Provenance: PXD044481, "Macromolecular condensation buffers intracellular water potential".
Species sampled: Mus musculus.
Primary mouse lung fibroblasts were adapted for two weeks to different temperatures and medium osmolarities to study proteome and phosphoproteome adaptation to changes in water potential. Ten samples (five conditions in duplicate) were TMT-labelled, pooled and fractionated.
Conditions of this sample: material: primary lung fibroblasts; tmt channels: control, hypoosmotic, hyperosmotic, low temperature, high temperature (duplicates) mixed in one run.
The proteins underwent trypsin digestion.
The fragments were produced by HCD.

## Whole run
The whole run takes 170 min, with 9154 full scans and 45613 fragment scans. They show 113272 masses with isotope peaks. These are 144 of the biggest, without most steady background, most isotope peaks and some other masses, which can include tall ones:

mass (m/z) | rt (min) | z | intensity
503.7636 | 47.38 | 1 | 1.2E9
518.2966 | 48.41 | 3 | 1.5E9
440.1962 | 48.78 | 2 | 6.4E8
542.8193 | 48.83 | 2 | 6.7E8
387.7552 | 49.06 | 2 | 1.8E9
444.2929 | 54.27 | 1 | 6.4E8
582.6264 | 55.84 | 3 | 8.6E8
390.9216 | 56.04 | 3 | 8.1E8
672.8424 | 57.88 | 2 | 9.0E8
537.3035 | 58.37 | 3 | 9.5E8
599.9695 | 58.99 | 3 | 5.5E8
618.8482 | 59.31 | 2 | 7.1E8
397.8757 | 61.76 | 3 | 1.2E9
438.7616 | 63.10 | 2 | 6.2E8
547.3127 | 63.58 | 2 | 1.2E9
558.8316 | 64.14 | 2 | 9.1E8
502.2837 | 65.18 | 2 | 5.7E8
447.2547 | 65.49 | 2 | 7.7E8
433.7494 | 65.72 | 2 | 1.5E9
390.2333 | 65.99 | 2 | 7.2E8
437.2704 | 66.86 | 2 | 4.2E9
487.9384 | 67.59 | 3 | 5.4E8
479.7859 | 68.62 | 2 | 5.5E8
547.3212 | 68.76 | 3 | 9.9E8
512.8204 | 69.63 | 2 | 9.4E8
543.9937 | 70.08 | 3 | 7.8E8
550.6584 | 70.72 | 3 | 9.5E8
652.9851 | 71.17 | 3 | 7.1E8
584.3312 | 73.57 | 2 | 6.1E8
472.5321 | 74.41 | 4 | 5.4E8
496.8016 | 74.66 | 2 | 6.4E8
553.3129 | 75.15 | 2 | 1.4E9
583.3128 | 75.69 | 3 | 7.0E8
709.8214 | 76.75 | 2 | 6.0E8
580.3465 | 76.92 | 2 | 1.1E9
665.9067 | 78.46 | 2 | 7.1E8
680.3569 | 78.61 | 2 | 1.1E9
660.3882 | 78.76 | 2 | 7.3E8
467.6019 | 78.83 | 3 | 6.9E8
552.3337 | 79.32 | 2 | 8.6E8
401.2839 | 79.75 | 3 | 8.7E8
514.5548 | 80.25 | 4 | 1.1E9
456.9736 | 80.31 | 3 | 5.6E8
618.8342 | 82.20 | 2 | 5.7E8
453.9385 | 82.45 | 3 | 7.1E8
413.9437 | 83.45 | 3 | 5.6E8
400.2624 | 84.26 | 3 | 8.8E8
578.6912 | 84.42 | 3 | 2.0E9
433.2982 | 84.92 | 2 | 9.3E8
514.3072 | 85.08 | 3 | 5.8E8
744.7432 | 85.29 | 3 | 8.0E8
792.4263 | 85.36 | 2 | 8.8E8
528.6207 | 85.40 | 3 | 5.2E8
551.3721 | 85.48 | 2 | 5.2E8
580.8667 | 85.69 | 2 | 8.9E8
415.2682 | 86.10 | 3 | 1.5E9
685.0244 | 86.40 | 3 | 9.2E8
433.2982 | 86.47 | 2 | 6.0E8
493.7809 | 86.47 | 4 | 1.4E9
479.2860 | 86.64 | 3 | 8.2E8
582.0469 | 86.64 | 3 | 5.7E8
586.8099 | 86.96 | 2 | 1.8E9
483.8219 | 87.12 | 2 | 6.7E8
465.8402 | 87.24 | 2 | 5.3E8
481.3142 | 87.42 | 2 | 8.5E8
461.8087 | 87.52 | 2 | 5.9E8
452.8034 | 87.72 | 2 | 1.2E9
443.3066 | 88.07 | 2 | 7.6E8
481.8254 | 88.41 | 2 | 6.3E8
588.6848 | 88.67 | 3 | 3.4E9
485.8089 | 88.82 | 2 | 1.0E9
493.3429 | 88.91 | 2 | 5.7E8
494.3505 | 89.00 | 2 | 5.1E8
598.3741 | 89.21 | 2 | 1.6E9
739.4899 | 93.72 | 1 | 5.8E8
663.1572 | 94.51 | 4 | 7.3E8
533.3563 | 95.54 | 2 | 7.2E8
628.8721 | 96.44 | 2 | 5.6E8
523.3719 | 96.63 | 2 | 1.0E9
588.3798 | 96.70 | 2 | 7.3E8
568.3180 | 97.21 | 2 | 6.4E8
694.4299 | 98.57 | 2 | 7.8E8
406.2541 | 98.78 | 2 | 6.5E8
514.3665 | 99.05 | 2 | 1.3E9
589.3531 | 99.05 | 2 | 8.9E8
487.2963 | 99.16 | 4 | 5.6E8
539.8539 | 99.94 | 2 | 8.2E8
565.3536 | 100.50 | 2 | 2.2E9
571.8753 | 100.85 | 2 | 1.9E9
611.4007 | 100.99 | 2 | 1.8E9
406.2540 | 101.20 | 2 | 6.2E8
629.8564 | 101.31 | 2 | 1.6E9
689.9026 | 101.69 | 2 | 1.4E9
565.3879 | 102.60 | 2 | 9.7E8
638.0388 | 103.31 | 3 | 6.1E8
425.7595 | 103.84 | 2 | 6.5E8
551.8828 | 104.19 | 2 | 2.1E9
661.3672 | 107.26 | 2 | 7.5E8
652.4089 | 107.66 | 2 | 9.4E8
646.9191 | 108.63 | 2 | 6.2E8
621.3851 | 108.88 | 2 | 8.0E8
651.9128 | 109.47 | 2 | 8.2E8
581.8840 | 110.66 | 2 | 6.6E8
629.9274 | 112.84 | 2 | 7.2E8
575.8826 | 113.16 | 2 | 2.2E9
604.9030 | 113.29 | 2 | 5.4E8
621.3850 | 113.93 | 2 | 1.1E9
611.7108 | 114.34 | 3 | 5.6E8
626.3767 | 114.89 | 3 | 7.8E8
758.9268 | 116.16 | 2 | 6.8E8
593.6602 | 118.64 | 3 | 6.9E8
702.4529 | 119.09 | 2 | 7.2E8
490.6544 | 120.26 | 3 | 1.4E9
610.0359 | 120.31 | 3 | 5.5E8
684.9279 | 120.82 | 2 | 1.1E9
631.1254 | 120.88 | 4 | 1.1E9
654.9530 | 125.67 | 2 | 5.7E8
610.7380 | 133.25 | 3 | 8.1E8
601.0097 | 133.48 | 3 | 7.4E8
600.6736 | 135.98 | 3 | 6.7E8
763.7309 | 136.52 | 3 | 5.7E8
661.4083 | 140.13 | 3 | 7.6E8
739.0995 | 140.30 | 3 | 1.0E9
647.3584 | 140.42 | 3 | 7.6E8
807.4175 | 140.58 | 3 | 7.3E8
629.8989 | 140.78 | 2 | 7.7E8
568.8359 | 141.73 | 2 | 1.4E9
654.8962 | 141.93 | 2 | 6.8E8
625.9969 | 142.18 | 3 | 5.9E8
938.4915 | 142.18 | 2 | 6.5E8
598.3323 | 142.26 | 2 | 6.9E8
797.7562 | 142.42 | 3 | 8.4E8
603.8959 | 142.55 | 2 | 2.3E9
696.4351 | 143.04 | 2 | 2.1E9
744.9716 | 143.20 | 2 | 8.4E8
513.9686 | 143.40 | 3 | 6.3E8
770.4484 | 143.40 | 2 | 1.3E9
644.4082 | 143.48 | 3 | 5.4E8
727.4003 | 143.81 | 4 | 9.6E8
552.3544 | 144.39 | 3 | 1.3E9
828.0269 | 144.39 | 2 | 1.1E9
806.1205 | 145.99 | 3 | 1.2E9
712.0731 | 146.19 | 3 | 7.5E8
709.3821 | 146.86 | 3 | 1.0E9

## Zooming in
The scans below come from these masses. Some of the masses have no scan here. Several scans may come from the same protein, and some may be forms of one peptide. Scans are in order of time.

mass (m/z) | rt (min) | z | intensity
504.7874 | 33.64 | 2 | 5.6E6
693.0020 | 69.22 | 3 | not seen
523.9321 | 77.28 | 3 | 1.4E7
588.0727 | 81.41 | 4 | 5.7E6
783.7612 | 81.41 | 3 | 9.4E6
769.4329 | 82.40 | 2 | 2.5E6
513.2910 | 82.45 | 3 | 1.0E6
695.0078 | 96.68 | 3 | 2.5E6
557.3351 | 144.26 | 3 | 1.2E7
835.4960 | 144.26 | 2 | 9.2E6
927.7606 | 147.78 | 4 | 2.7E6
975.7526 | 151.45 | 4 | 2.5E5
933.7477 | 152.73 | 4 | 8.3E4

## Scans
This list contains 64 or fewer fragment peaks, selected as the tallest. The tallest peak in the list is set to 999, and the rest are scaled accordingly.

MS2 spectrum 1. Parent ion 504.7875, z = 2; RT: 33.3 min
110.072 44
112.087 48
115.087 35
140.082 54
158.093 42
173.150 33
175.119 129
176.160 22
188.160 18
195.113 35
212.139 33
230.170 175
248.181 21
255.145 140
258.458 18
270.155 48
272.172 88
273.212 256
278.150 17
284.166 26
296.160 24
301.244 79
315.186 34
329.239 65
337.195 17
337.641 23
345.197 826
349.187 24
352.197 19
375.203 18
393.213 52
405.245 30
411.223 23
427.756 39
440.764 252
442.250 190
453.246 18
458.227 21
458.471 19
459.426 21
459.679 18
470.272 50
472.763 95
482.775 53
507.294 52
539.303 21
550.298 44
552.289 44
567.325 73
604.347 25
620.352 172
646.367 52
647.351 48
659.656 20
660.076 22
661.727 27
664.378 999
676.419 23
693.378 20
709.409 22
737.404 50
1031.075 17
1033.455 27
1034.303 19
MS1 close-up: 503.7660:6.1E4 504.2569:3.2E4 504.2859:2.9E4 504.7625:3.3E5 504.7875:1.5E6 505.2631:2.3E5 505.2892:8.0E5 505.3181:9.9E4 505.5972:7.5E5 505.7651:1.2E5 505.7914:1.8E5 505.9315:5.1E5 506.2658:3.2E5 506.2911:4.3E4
Peak labels:
175.119 y1 +R
272.172 y2 +P
470.272 y4 +PT
567.325 y5 +P
284.166 y5++
664.378 y6 +P
345.197 b1 +(tmt)-D
442.250 b2 +P
539.303 b3 +P
737.404 b5 +PT
158.093 y1-NH3
255.145 y2-NH3
453.246 y4-NH3
550.298 y5-NH3
646.367 y6-H2O
647.351 y6-NH3
709.409 a5
195.113 int. PP
278.150 int. PPT-H2O
296.160 int. PPT
393.213 int. PPPT
112.087 imm(R-NH3)
230.170 intact tag
Ranking:
- (tmt)-DPPPTPR (confidence 0.75)
- another sequence or form (confidence 0.25)
Source protein: Microtubule-associated protein 1S (Map1s, Q8C052), if the peptide is right

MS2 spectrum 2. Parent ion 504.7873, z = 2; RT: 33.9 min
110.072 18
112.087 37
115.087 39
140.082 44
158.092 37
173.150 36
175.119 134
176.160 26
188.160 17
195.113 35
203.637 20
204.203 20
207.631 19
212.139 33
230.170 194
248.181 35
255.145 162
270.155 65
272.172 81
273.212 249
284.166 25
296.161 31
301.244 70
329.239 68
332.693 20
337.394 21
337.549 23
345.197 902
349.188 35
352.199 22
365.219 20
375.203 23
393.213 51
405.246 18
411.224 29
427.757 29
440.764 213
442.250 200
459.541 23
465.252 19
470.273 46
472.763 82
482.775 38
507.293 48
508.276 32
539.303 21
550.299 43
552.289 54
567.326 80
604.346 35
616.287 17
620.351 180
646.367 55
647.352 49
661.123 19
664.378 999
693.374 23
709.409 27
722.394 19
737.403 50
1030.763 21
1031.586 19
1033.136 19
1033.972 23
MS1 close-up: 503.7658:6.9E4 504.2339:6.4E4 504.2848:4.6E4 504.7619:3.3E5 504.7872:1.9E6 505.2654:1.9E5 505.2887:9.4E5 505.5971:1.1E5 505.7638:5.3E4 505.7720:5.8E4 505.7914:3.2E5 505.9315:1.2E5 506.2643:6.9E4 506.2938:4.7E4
Peak labels:
175.119 y1 +R
272.172 y2 +P
470.273 y4 +PT
567.326 y5 +P
284.166 y5++
664.378 y6 +P
332.693 y6++
345.197 b1 +(tmt)-D
442.250 b2 +P
539.303 b3 +P
737.403 b5 +PT
158.092 y1-NH3
255.145 y2-NH3
550.299 y5-NH3
646.367 y6-H2O
647.352 y6-NH3
709.409 a5
195.113 int. PP
296.161 int. PPT
393.213 int. PPPT
112.087 imm(R-NH3)
230.170 intact tag
Ranking:
- (tmt)-DPPPTPR (confidence 0.70)
- another sequence or form (confidence 0.30)
Source protein: Microtubule-associated protein 1S (Map1s, Q8C052), if the peptide is right

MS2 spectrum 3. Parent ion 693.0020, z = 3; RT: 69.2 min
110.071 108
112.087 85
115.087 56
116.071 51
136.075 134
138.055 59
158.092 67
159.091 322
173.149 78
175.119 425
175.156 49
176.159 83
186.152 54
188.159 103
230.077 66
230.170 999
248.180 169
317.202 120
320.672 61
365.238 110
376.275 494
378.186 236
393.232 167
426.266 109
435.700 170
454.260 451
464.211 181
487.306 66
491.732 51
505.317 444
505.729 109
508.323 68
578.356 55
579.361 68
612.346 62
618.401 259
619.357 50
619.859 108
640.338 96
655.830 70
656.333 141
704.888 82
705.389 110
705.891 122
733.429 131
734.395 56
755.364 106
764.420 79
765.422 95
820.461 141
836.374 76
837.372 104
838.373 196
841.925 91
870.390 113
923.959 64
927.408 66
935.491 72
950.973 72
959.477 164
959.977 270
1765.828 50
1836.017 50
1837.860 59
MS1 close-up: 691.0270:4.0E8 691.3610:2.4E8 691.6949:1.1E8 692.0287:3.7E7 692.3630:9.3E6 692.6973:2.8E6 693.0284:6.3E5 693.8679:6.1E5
Peak labels:
376.275 y1 +K(tmt)
505.317 y2 +E
618.401 y3 +L
733.429 y4 +D
820.461 y5 +S
935.491 y6 +D
317.202 b1 +(tmt)-S
454.260 b2 +H
640.338 b3 +W
320.672 b3++
755.364 b4 +D
378.186 b4++
870.390 b5 +D
435.700 b5++
927.408 b6 +G
464.211 b6++
487.306 y2-H2O
505.729 b7-H2O++
426.266 a2
612.346 a3
230.077 int. ND
110.071 imm(H)
159.091 imm(W)
230.170 intact tag
Ranking:
- (tmt)-SHWDDGTNDSDLEK(tmt) (confidence 0.99)
Source protein: Microtubule-associated protein 1A (Map1a, Q9QYR6)

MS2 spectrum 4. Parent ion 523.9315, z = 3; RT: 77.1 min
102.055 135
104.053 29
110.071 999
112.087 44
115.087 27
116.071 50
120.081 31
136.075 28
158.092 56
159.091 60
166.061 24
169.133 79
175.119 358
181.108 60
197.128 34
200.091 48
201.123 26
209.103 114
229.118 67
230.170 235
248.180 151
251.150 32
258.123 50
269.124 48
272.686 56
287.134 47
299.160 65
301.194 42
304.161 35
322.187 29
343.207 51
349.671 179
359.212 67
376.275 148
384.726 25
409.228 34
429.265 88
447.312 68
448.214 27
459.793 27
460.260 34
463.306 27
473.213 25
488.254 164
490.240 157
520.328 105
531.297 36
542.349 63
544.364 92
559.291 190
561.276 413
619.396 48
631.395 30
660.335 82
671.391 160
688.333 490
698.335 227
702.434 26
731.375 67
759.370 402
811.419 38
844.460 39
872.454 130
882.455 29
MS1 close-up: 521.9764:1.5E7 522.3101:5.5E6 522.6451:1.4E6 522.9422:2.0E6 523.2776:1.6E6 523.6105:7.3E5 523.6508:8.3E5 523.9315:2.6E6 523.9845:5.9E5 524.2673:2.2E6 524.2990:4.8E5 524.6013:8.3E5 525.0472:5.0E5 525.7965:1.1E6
Peak labels:
175.119 y1 +R
304.161 y2 +E
490.240 y3 +W
561.276 y4 +A
698.335 y5 +H
349.671 y5++
811.419 y6 +L
882.455 y7 +A
359.212 b1 +(tmt)-E
488.254 b2 +E
559.291 b3 +A
688.333 b4 +E
759.370 b5 +A
872.454 b6 +L
158.092 y1-NH3
287.134 y2-NH3
473.213 y3-NH3
460.260 a2
531.297 a3
660.335 a4
731.375 a5
844.460 a6
181.108 int. HA-CO
209.103 int. HA
251.150 int. LH
258.123 int. AW
322.187 int. ALH
102.055 imm(E)
110.071 imm(H)
112.087 imm(R-NH3)
159.091 imm(W)
230.170 intact tag
Ranking:
- (tmt)-EEAEALHAWER (confidence 0.99)
Source protein: Microtubule-associated protein 1A (Map1a, Q9QYR6)

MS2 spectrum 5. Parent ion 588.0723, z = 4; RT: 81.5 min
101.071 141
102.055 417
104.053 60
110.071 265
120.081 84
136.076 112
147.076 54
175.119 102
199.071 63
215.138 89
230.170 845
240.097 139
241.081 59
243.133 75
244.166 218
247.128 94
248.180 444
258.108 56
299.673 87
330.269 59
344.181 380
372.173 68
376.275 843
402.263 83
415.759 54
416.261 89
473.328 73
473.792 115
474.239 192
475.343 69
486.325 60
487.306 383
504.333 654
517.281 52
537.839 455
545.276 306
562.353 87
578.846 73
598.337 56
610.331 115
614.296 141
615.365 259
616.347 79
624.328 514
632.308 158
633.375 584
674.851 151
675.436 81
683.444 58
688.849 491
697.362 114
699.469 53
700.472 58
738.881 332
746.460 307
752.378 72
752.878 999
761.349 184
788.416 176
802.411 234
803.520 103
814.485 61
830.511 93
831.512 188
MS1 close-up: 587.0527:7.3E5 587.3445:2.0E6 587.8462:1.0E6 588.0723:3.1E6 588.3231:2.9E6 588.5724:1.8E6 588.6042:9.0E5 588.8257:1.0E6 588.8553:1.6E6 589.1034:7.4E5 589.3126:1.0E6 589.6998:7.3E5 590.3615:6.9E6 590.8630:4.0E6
Peak labels:
376.275 y1 +K(tmt)
504.333 y2 +Q
633.375 y3 +E
746.460 y4 +L
474.239 b2 +(tmt)-DE
545.276 b3 +A
632.308 b4 +S
761.349 b5 +E
624.328 b7++ +EK(tmt)
688.849 b8++ +E
752.878 b9++ +Q
802.411 b10++ +V
486.325 y2-H2O
615.365 y3-H2O
616.347 y3-NH3
614.296 b4-H2O
517.281 a3
215.138 int. LE-CO
240.097 int. EQ-H2O
243.133 int. LE
258.108 int. EQ
487.306 int. EK(tmt)
101.071 imm(Q)
102.055 imm(E)
230.170 intact tag
Ranking:
- (tmt)-DEASEEK(tmt)EQVLEQK(tmt) (confidence 0.99)
Source protein: Microtubule-associated protein 1A (Map1a, Q9QYR6)

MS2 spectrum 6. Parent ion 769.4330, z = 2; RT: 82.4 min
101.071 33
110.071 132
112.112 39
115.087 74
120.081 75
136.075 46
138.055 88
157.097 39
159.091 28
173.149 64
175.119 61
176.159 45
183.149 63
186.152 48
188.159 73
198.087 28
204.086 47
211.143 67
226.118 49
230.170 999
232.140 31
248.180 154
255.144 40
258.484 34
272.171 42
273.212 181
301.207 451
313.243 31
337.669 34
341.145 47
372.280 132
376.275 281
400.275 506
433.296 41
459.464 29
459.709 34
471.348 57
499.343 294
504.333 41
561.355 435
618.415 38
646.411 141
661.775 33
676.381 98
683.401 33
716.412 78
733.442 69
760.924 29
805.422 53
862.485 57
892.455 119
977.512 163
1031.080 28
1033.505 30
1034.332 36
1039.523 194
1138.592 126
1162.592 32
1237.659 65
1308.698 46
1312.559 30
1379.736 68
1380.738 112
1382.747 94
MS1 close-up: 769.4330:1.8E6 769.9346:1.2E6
Peak labels:
376.275 y1 +K(tmt)
504.333 y2 +Q
561.355 y3 +G
676.381 y4 +D
805.422 y5 +E
892.455 y6 +S
1039.523 y7 +F
1138.592 y8 +V
1237.659 y9 +V
301.207 b1 +(tmt)-A
400.275 b2 +V
499.343 b3 +V
646.411 b4 +F
733.442 b5 +S
862.485 b6 +E
977.512 b7 +D
1162.592 b9 +GQ
273.212 a1
372.280 a2
471.348 a3
618.415 a4
760.924 parent-NH3++
101.071 imm(Q)
120.081 imm(F)
230.170 intact tag
Ranking:
- (tmt)-AVVFSEDGQK(tmt) (confidence 0.99)
Source protein: WD repeat-containing protein 55 (Wdr55, Q9CX97)

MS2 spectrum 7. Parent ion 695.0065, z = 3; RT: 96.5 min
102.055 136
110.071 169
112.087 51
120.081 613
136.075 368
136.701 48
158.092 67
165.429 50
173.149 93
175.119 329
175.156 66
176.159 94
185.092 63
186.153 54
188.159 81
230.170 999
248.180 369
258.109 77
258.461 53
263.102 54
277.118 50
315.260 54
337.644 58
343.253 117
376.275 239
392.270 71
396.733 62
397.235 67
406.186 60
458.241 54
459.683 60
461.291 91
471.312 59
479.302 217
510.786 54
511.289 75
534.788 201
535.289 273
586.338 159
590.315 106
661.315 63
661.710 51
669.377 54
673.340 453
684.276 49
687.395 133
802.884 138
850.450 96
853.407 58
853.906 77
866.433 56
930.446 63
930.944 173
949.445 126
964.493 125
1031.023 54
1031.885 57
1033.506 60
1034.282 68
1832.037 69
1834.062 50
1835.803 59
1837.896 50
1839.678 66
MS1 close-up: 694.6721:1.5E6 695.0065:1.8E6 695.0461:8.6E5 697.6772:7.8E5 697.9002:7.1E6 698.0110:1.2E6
Peak labels: no ion series assigned
Ranking: not identified

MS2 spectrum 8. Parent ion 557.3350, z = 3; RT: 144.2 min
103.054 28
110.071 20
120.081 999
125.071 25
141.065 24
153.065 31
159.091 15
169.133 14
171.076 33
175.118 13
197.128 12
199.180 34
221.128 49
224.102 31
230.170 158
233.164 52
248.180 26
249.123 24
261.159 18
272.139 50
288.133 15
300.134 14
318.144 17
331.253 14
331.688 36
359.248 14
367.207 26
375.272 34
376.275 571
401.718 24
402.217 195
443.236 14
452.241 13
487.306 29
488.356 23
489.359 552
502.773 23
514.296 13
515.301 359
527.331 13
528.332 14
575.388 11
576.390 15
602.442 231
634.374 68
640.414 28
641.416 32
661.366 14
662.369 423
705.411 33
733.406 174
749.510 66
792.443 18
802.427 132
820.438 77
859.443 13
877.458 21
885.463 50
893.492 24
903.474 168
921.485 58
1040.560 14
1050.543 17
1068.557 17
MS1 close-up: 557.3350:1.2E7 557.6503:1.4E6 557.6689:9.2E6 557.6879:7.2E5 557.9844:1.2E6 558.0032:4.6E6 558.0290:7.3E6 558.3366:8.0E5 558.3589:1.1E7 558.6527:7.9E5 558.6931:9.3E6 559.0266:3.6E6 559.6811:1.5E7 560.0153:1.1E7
Peak labels:
376.275 y1 +K(tmt)
489.359 y2 +I
602.442 y3 +L
749.510 y4 +F
402.217 b2 +(tmt)-GD
515.301 b3 +L
662.369 b4 +F
733.406 b5 +A
820.438 b6 +S
921.485 b7 +T
1068.557 b8 +F
359.248 y1-NH3
802.427 b6-H2O
903.474 b7-H2O
1050.543 b8-H2O
487.306 a3
634.374 a4
705.411 a5
792.443 a6
893.492 a7
1040.560 a8
221.128 int. TF-CO
233.164 int. LF-CO
249.123 int. TF
261.159 int. LF
120.081 imm(F)
230.170 intact tag
Ranking:
- (tmt)-GDLFASTFLIK(tmt) (confidence 0.99)
Source protein: Rabankyrin-5 (Ankfy1, Q810B6)

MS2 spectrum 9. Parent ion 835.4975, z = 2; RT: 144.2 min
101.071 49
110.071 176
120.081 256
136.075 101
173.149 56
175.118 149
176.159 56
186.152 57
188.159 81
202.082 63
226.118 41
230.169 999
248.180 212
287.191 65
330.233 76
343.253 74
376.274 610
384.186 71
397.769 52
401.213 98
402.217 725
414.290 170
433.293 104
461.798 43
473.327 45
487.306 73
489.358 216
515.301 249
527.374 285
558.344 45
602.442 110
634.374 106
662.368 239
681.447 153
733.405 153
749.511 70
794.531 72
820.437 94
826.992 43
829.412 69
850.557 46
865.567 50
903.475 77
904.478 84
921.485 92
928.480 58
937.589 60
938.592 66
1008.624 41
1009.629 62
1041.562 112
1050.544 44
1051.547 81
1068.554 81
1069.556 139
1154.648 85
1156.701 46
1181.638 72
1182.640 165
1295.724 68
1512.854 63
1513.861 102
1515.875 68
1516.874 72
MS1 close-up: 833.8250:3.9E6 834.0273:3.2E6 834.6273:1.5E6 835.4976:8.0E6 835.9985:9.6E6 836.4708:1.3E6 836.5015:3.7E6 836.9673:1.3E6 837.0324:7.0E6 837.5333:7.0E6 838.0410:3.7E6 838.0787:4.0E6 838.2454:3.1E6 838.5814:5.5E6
The same neutral mass as scan 8, in a different charge state and at about the same time. Recurring here: that scan's b5, b6, b7, b8, y1, y2, y3 and y4.
Peak labels:
376.274 y1 +K(tmt)
489.358 y2 +I
602.442 y3 +L
749.511 y4 +F
850.557 y5 +T
937.589 y6 +S
1008.624 y7 +A
287.191 b1 +(tmt)-G
402.217 b2 +D
515.301 b3 +L
662.368 b4 +F
733.405 b5 +A
820.437 b6 +S
921.485 b7 +T
1068.554 b8 +F
1181.638 b9 +L
903.475 b7-H2O
1050.544 b8-H2O
487.306 a3
634.374 a4
120.081 imm(F)
230.169 intact tag
904.478 b7-H2O M+1
938.592 y6 M+1
Ranking:
- (tmt)-GDLFASTFLIK(tmt) (confidence 0.99)
Source protein: Rabankyrin-5 (Ankfy1, Q810B6)
Probable co-eluting peptide: (tmt)-IAIPGLAGAGNSVLLVSNLNPER (3+), giving y1 175.118, y3 401.213, b2 414.290, b3 527.374, b5 681.447, b6 794.531, y7 829.412, b7 865.567, y8 928.480, y9 1041.562, y10 1154.648

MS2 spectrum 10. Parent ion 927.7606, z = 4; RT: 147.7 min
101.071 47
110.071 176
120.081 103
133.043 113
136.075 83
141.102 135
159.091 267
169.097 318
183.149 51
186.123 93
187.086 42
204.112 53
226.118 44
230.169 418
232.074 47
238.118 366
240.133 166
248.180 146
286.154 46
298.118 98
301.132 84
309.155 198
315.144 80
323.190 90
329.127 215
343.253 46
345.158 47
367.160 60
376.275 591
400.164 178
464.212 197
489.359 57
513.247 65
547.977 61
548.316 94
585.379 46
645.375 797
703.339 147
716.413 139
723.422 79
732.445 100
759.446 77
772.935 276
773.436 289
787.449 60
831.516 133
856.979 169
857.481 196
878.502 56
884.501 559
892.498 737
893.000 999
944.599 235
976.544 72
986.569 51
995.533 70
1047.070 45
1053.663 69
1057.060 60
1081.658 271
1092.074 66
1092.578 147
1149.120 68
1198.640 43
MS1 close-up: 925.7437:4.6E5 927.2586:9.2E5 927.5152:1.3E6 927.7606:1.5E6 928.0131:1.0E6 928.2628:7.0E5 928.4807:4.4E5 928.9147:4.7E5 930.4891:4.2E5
Peak labels:
376.275 y1 +K(tmt)
645.375 y4 +PGD
323.190 y4++
716.413 y5 +A
787.449 y6 +A
884.501 y7 +P
1198.640 y9 +WQ
343.253 b1 +(tmt)-L
585.379 b3 +EL
732.445 b4 +F
831.516 b5 +V
944.599 b6 +L
1081.658 b7 +H
772.935 b12++
856.979 b14++ +PA
892.498 b15++ +A
976.544 b17++ +PA
1092.074 b19++ +C(cam)A
995.533 y8-NH3
1053.663 a7
141.102 int. PA-CO
169.097 int. PA
226.118 int. QP
232.074 int. AC(cam)
240.133 int. PAA
286.154 int. VW
315.144 int. WQ
329.127 int. PAC(cam)
345.158 int. C(cam)AL
367.160 int. PPGD
400.164 int. APAC(cam)
464.212 int. PPPGD
513.247 int. PAC(cam)AL
101.071 imm(Q)
110.071 imm(H)
120.081 imm(F)
133.043 imm(C(cam))
159.091 imm(W)
230.169 intact tag
773.436 b12++ M+1
857.481 b14++ M+1
893.000 b15++ M+1
1092.578 b19++ M+1
Ranking:
- (tmt)-LELFVLHPPPGDPAAPAC(cam)ALLVWQPAAPGDK(tmt) selected as M+2 (confidence 0.99)
Source protein: Microtubule-associated protein 1S (Map1s, Q8C052)

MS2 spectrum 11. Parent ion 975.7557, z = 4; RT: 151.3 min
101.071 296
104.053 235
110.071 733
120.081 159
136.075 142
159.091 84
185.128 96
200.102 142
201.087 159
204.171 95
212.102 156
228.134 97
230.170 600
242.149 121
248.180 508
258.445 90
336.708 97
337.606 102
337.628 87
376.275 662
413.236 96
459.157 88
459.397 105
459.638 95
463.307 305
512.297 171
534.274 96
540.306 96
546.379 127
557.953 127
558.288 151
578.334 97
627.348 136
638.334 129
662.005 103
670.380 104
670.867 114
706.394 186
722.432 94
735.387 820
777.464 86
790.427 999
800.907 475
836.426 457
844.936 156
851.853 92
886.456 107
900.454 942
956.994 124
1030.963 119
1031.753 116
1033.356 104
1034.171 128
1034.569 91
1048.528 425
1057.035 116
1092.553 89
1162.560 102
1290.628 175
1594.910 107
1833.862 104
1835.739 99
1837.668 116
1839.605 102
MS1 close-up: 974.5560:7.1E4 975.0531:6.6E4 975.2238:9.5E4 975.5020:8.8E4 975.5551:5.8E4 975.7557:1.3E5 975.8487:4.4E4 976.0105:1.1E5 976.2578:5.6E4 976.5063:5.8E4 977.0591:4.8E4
Peak labels:
376.275 y1 +K(tmt)
463.307 y2 +S
578.334 y3 +D
706.394 y4 +Q
1048.528 y7 +PNM
1162.560 y8 +N
1290.628 y10 +GA
512.297 b5++
627.348 b7++ +VM
670.867 b8++ +S
735.387 b9++ +E
800.907 b10++ +M
836.426 b11++ +A
900.454 b12++ +Q
956.994 b13++ +I
1057.035 b15++ +AE
1092.553 b16++ +A
185.128 int. IA
200.102 int. AQ
201.087 int. AE
212.102 int. NP
242.149 int. QI
101.071 imm(Q)
104.053 imm(M)
136.075 imm(Y)
230.170 intact tag
Ranking:
- (tmt)-K(tmt)YSADVMSEMAQIAEALLQAGANPNMQDSK(tmt) selected as M+1 (confidence 0.98)
Source protein: Rabankyrin-5 (Ankfy1, Q810B6)

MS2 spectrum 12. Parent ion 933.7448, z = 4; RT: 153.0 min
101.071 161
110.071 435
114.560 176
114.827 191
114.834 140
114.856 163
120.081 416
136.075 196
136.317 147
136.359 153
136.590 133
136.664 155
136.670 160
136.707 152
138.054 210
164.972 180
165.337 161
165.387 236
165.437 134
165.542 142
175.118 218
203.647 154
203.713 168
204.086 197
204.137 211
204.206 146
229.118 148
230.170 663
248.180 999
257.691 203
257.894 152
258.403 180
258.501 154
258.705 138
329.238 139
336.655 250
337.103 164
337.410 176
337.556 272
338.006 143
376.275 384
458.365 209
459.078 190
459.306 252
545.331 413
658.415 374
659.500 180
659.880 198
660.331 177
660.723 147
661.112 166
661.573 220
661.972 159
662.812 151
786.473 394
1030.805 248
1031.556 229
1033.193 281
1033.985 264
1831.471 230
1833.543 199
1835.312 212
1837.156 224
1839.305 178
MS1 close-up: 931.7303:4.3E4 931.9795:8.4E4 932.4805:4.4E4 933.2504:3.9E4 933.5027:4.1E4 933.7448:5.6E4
Peak labels:
175.118 y1 +R
545.331 b3 +(tmt)-MAL
658.415 b4 +I
786.473 b5 +Q
662.812 y11-NH3++
101.071 imm(Q)
110.071 imm(H)
230.170 intact tag
Ranking:
- (tmt)-MALIQLGSVEEAIQALIELHNHDLGENHHLR selected as M+2 (confidence 0.30)
- (tmt)-MALIQLGSVEEAIQALIELHN(deam)HDLGENHHLR selected as M+1 (confidence 0.15)
- (tmt)-MALIQLGSVEEAIQALIELHNHDLGEN(deam)HHLR selected as M+1 (confidence 0.10)
- another sequence or form (confidence 0.45)
Source protein: Polypyrimidine tract-binding protein 3 (Ptbp3, Q8BHD7), if the peptide is right

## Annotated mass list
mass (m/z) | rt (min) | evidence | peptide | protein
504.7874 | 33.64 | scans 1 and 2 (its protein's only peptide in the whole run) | (tmt)-DPPPTPR (uncertain) | Map1s, if the peptide is right (rests on one peptide)
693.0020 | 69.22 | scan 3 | (tmt)-SHWDDGTNDSDLEK(tmt) | Map1a
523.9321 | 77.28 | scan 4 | (tmt)-EEAEALHAWER | Map1a
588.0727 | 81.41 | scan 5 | (tmt)-DEASEEK(tmt)EQVLEQK(tmt) | Map1a
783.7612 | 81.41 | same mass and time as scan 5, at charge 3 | (tmt)-DEASEEK(tmt)EQVLEQK(tmt) | Map1a
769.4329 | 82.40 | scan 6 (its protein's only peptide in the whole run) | (tmt)-AVVFSEDGQK(tmt) | Wdr55 (rests on one peptide)
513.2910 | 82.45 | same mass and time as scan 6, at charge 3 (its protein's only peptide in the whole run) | (tmt)-AVVFSEDGQK(tmt) | Wdr55 (rests on one peptide)
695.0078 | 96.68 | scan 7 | not assigned | -
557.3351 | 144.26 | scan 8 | (tmt)-GDLFASTFLIK(tmt) | Ankfy1
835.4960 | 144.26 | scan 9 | (tmt)-GDLFASTFLIK(tmt) | Ankfy1
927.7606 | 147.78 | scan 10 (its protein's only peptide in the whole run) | (tmt)-LELFVLHPPPGDPAAPAC(cam)ALLVWQPAAPGDK(tmt) selected as M+2 | Map1s (rests on one peptide)
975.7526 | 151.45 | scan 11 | (tmt)-K(tmt)YSADVMSEMAQIAEALLQAGANPNMQDSK(tmt) selected as M+1 | Ankfy1
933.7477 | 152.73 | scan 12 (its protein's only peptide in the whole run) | (tmt)-MALIQLGSVEEAIQALIELHNHDLGENHHLR selected as M+2 (only a guess) | Ptbp3, if the peptide is right (rests on one peptide)

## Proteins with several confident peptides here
- Scans 3, 4 and 5: 3 peptides of Microtubule-associated protein 1A (Map1a, Q9QYR6). These scans cover residues 1513-1526, 2073-2086 and 2358-2368 of its 2776 residues.
- Scans 8, 9 and 11: 2 peptides of Rabankyrin-5 (Ankfy1, Q810B6). These scans cover residues 300-310 and 337-366 of its 1169 residues.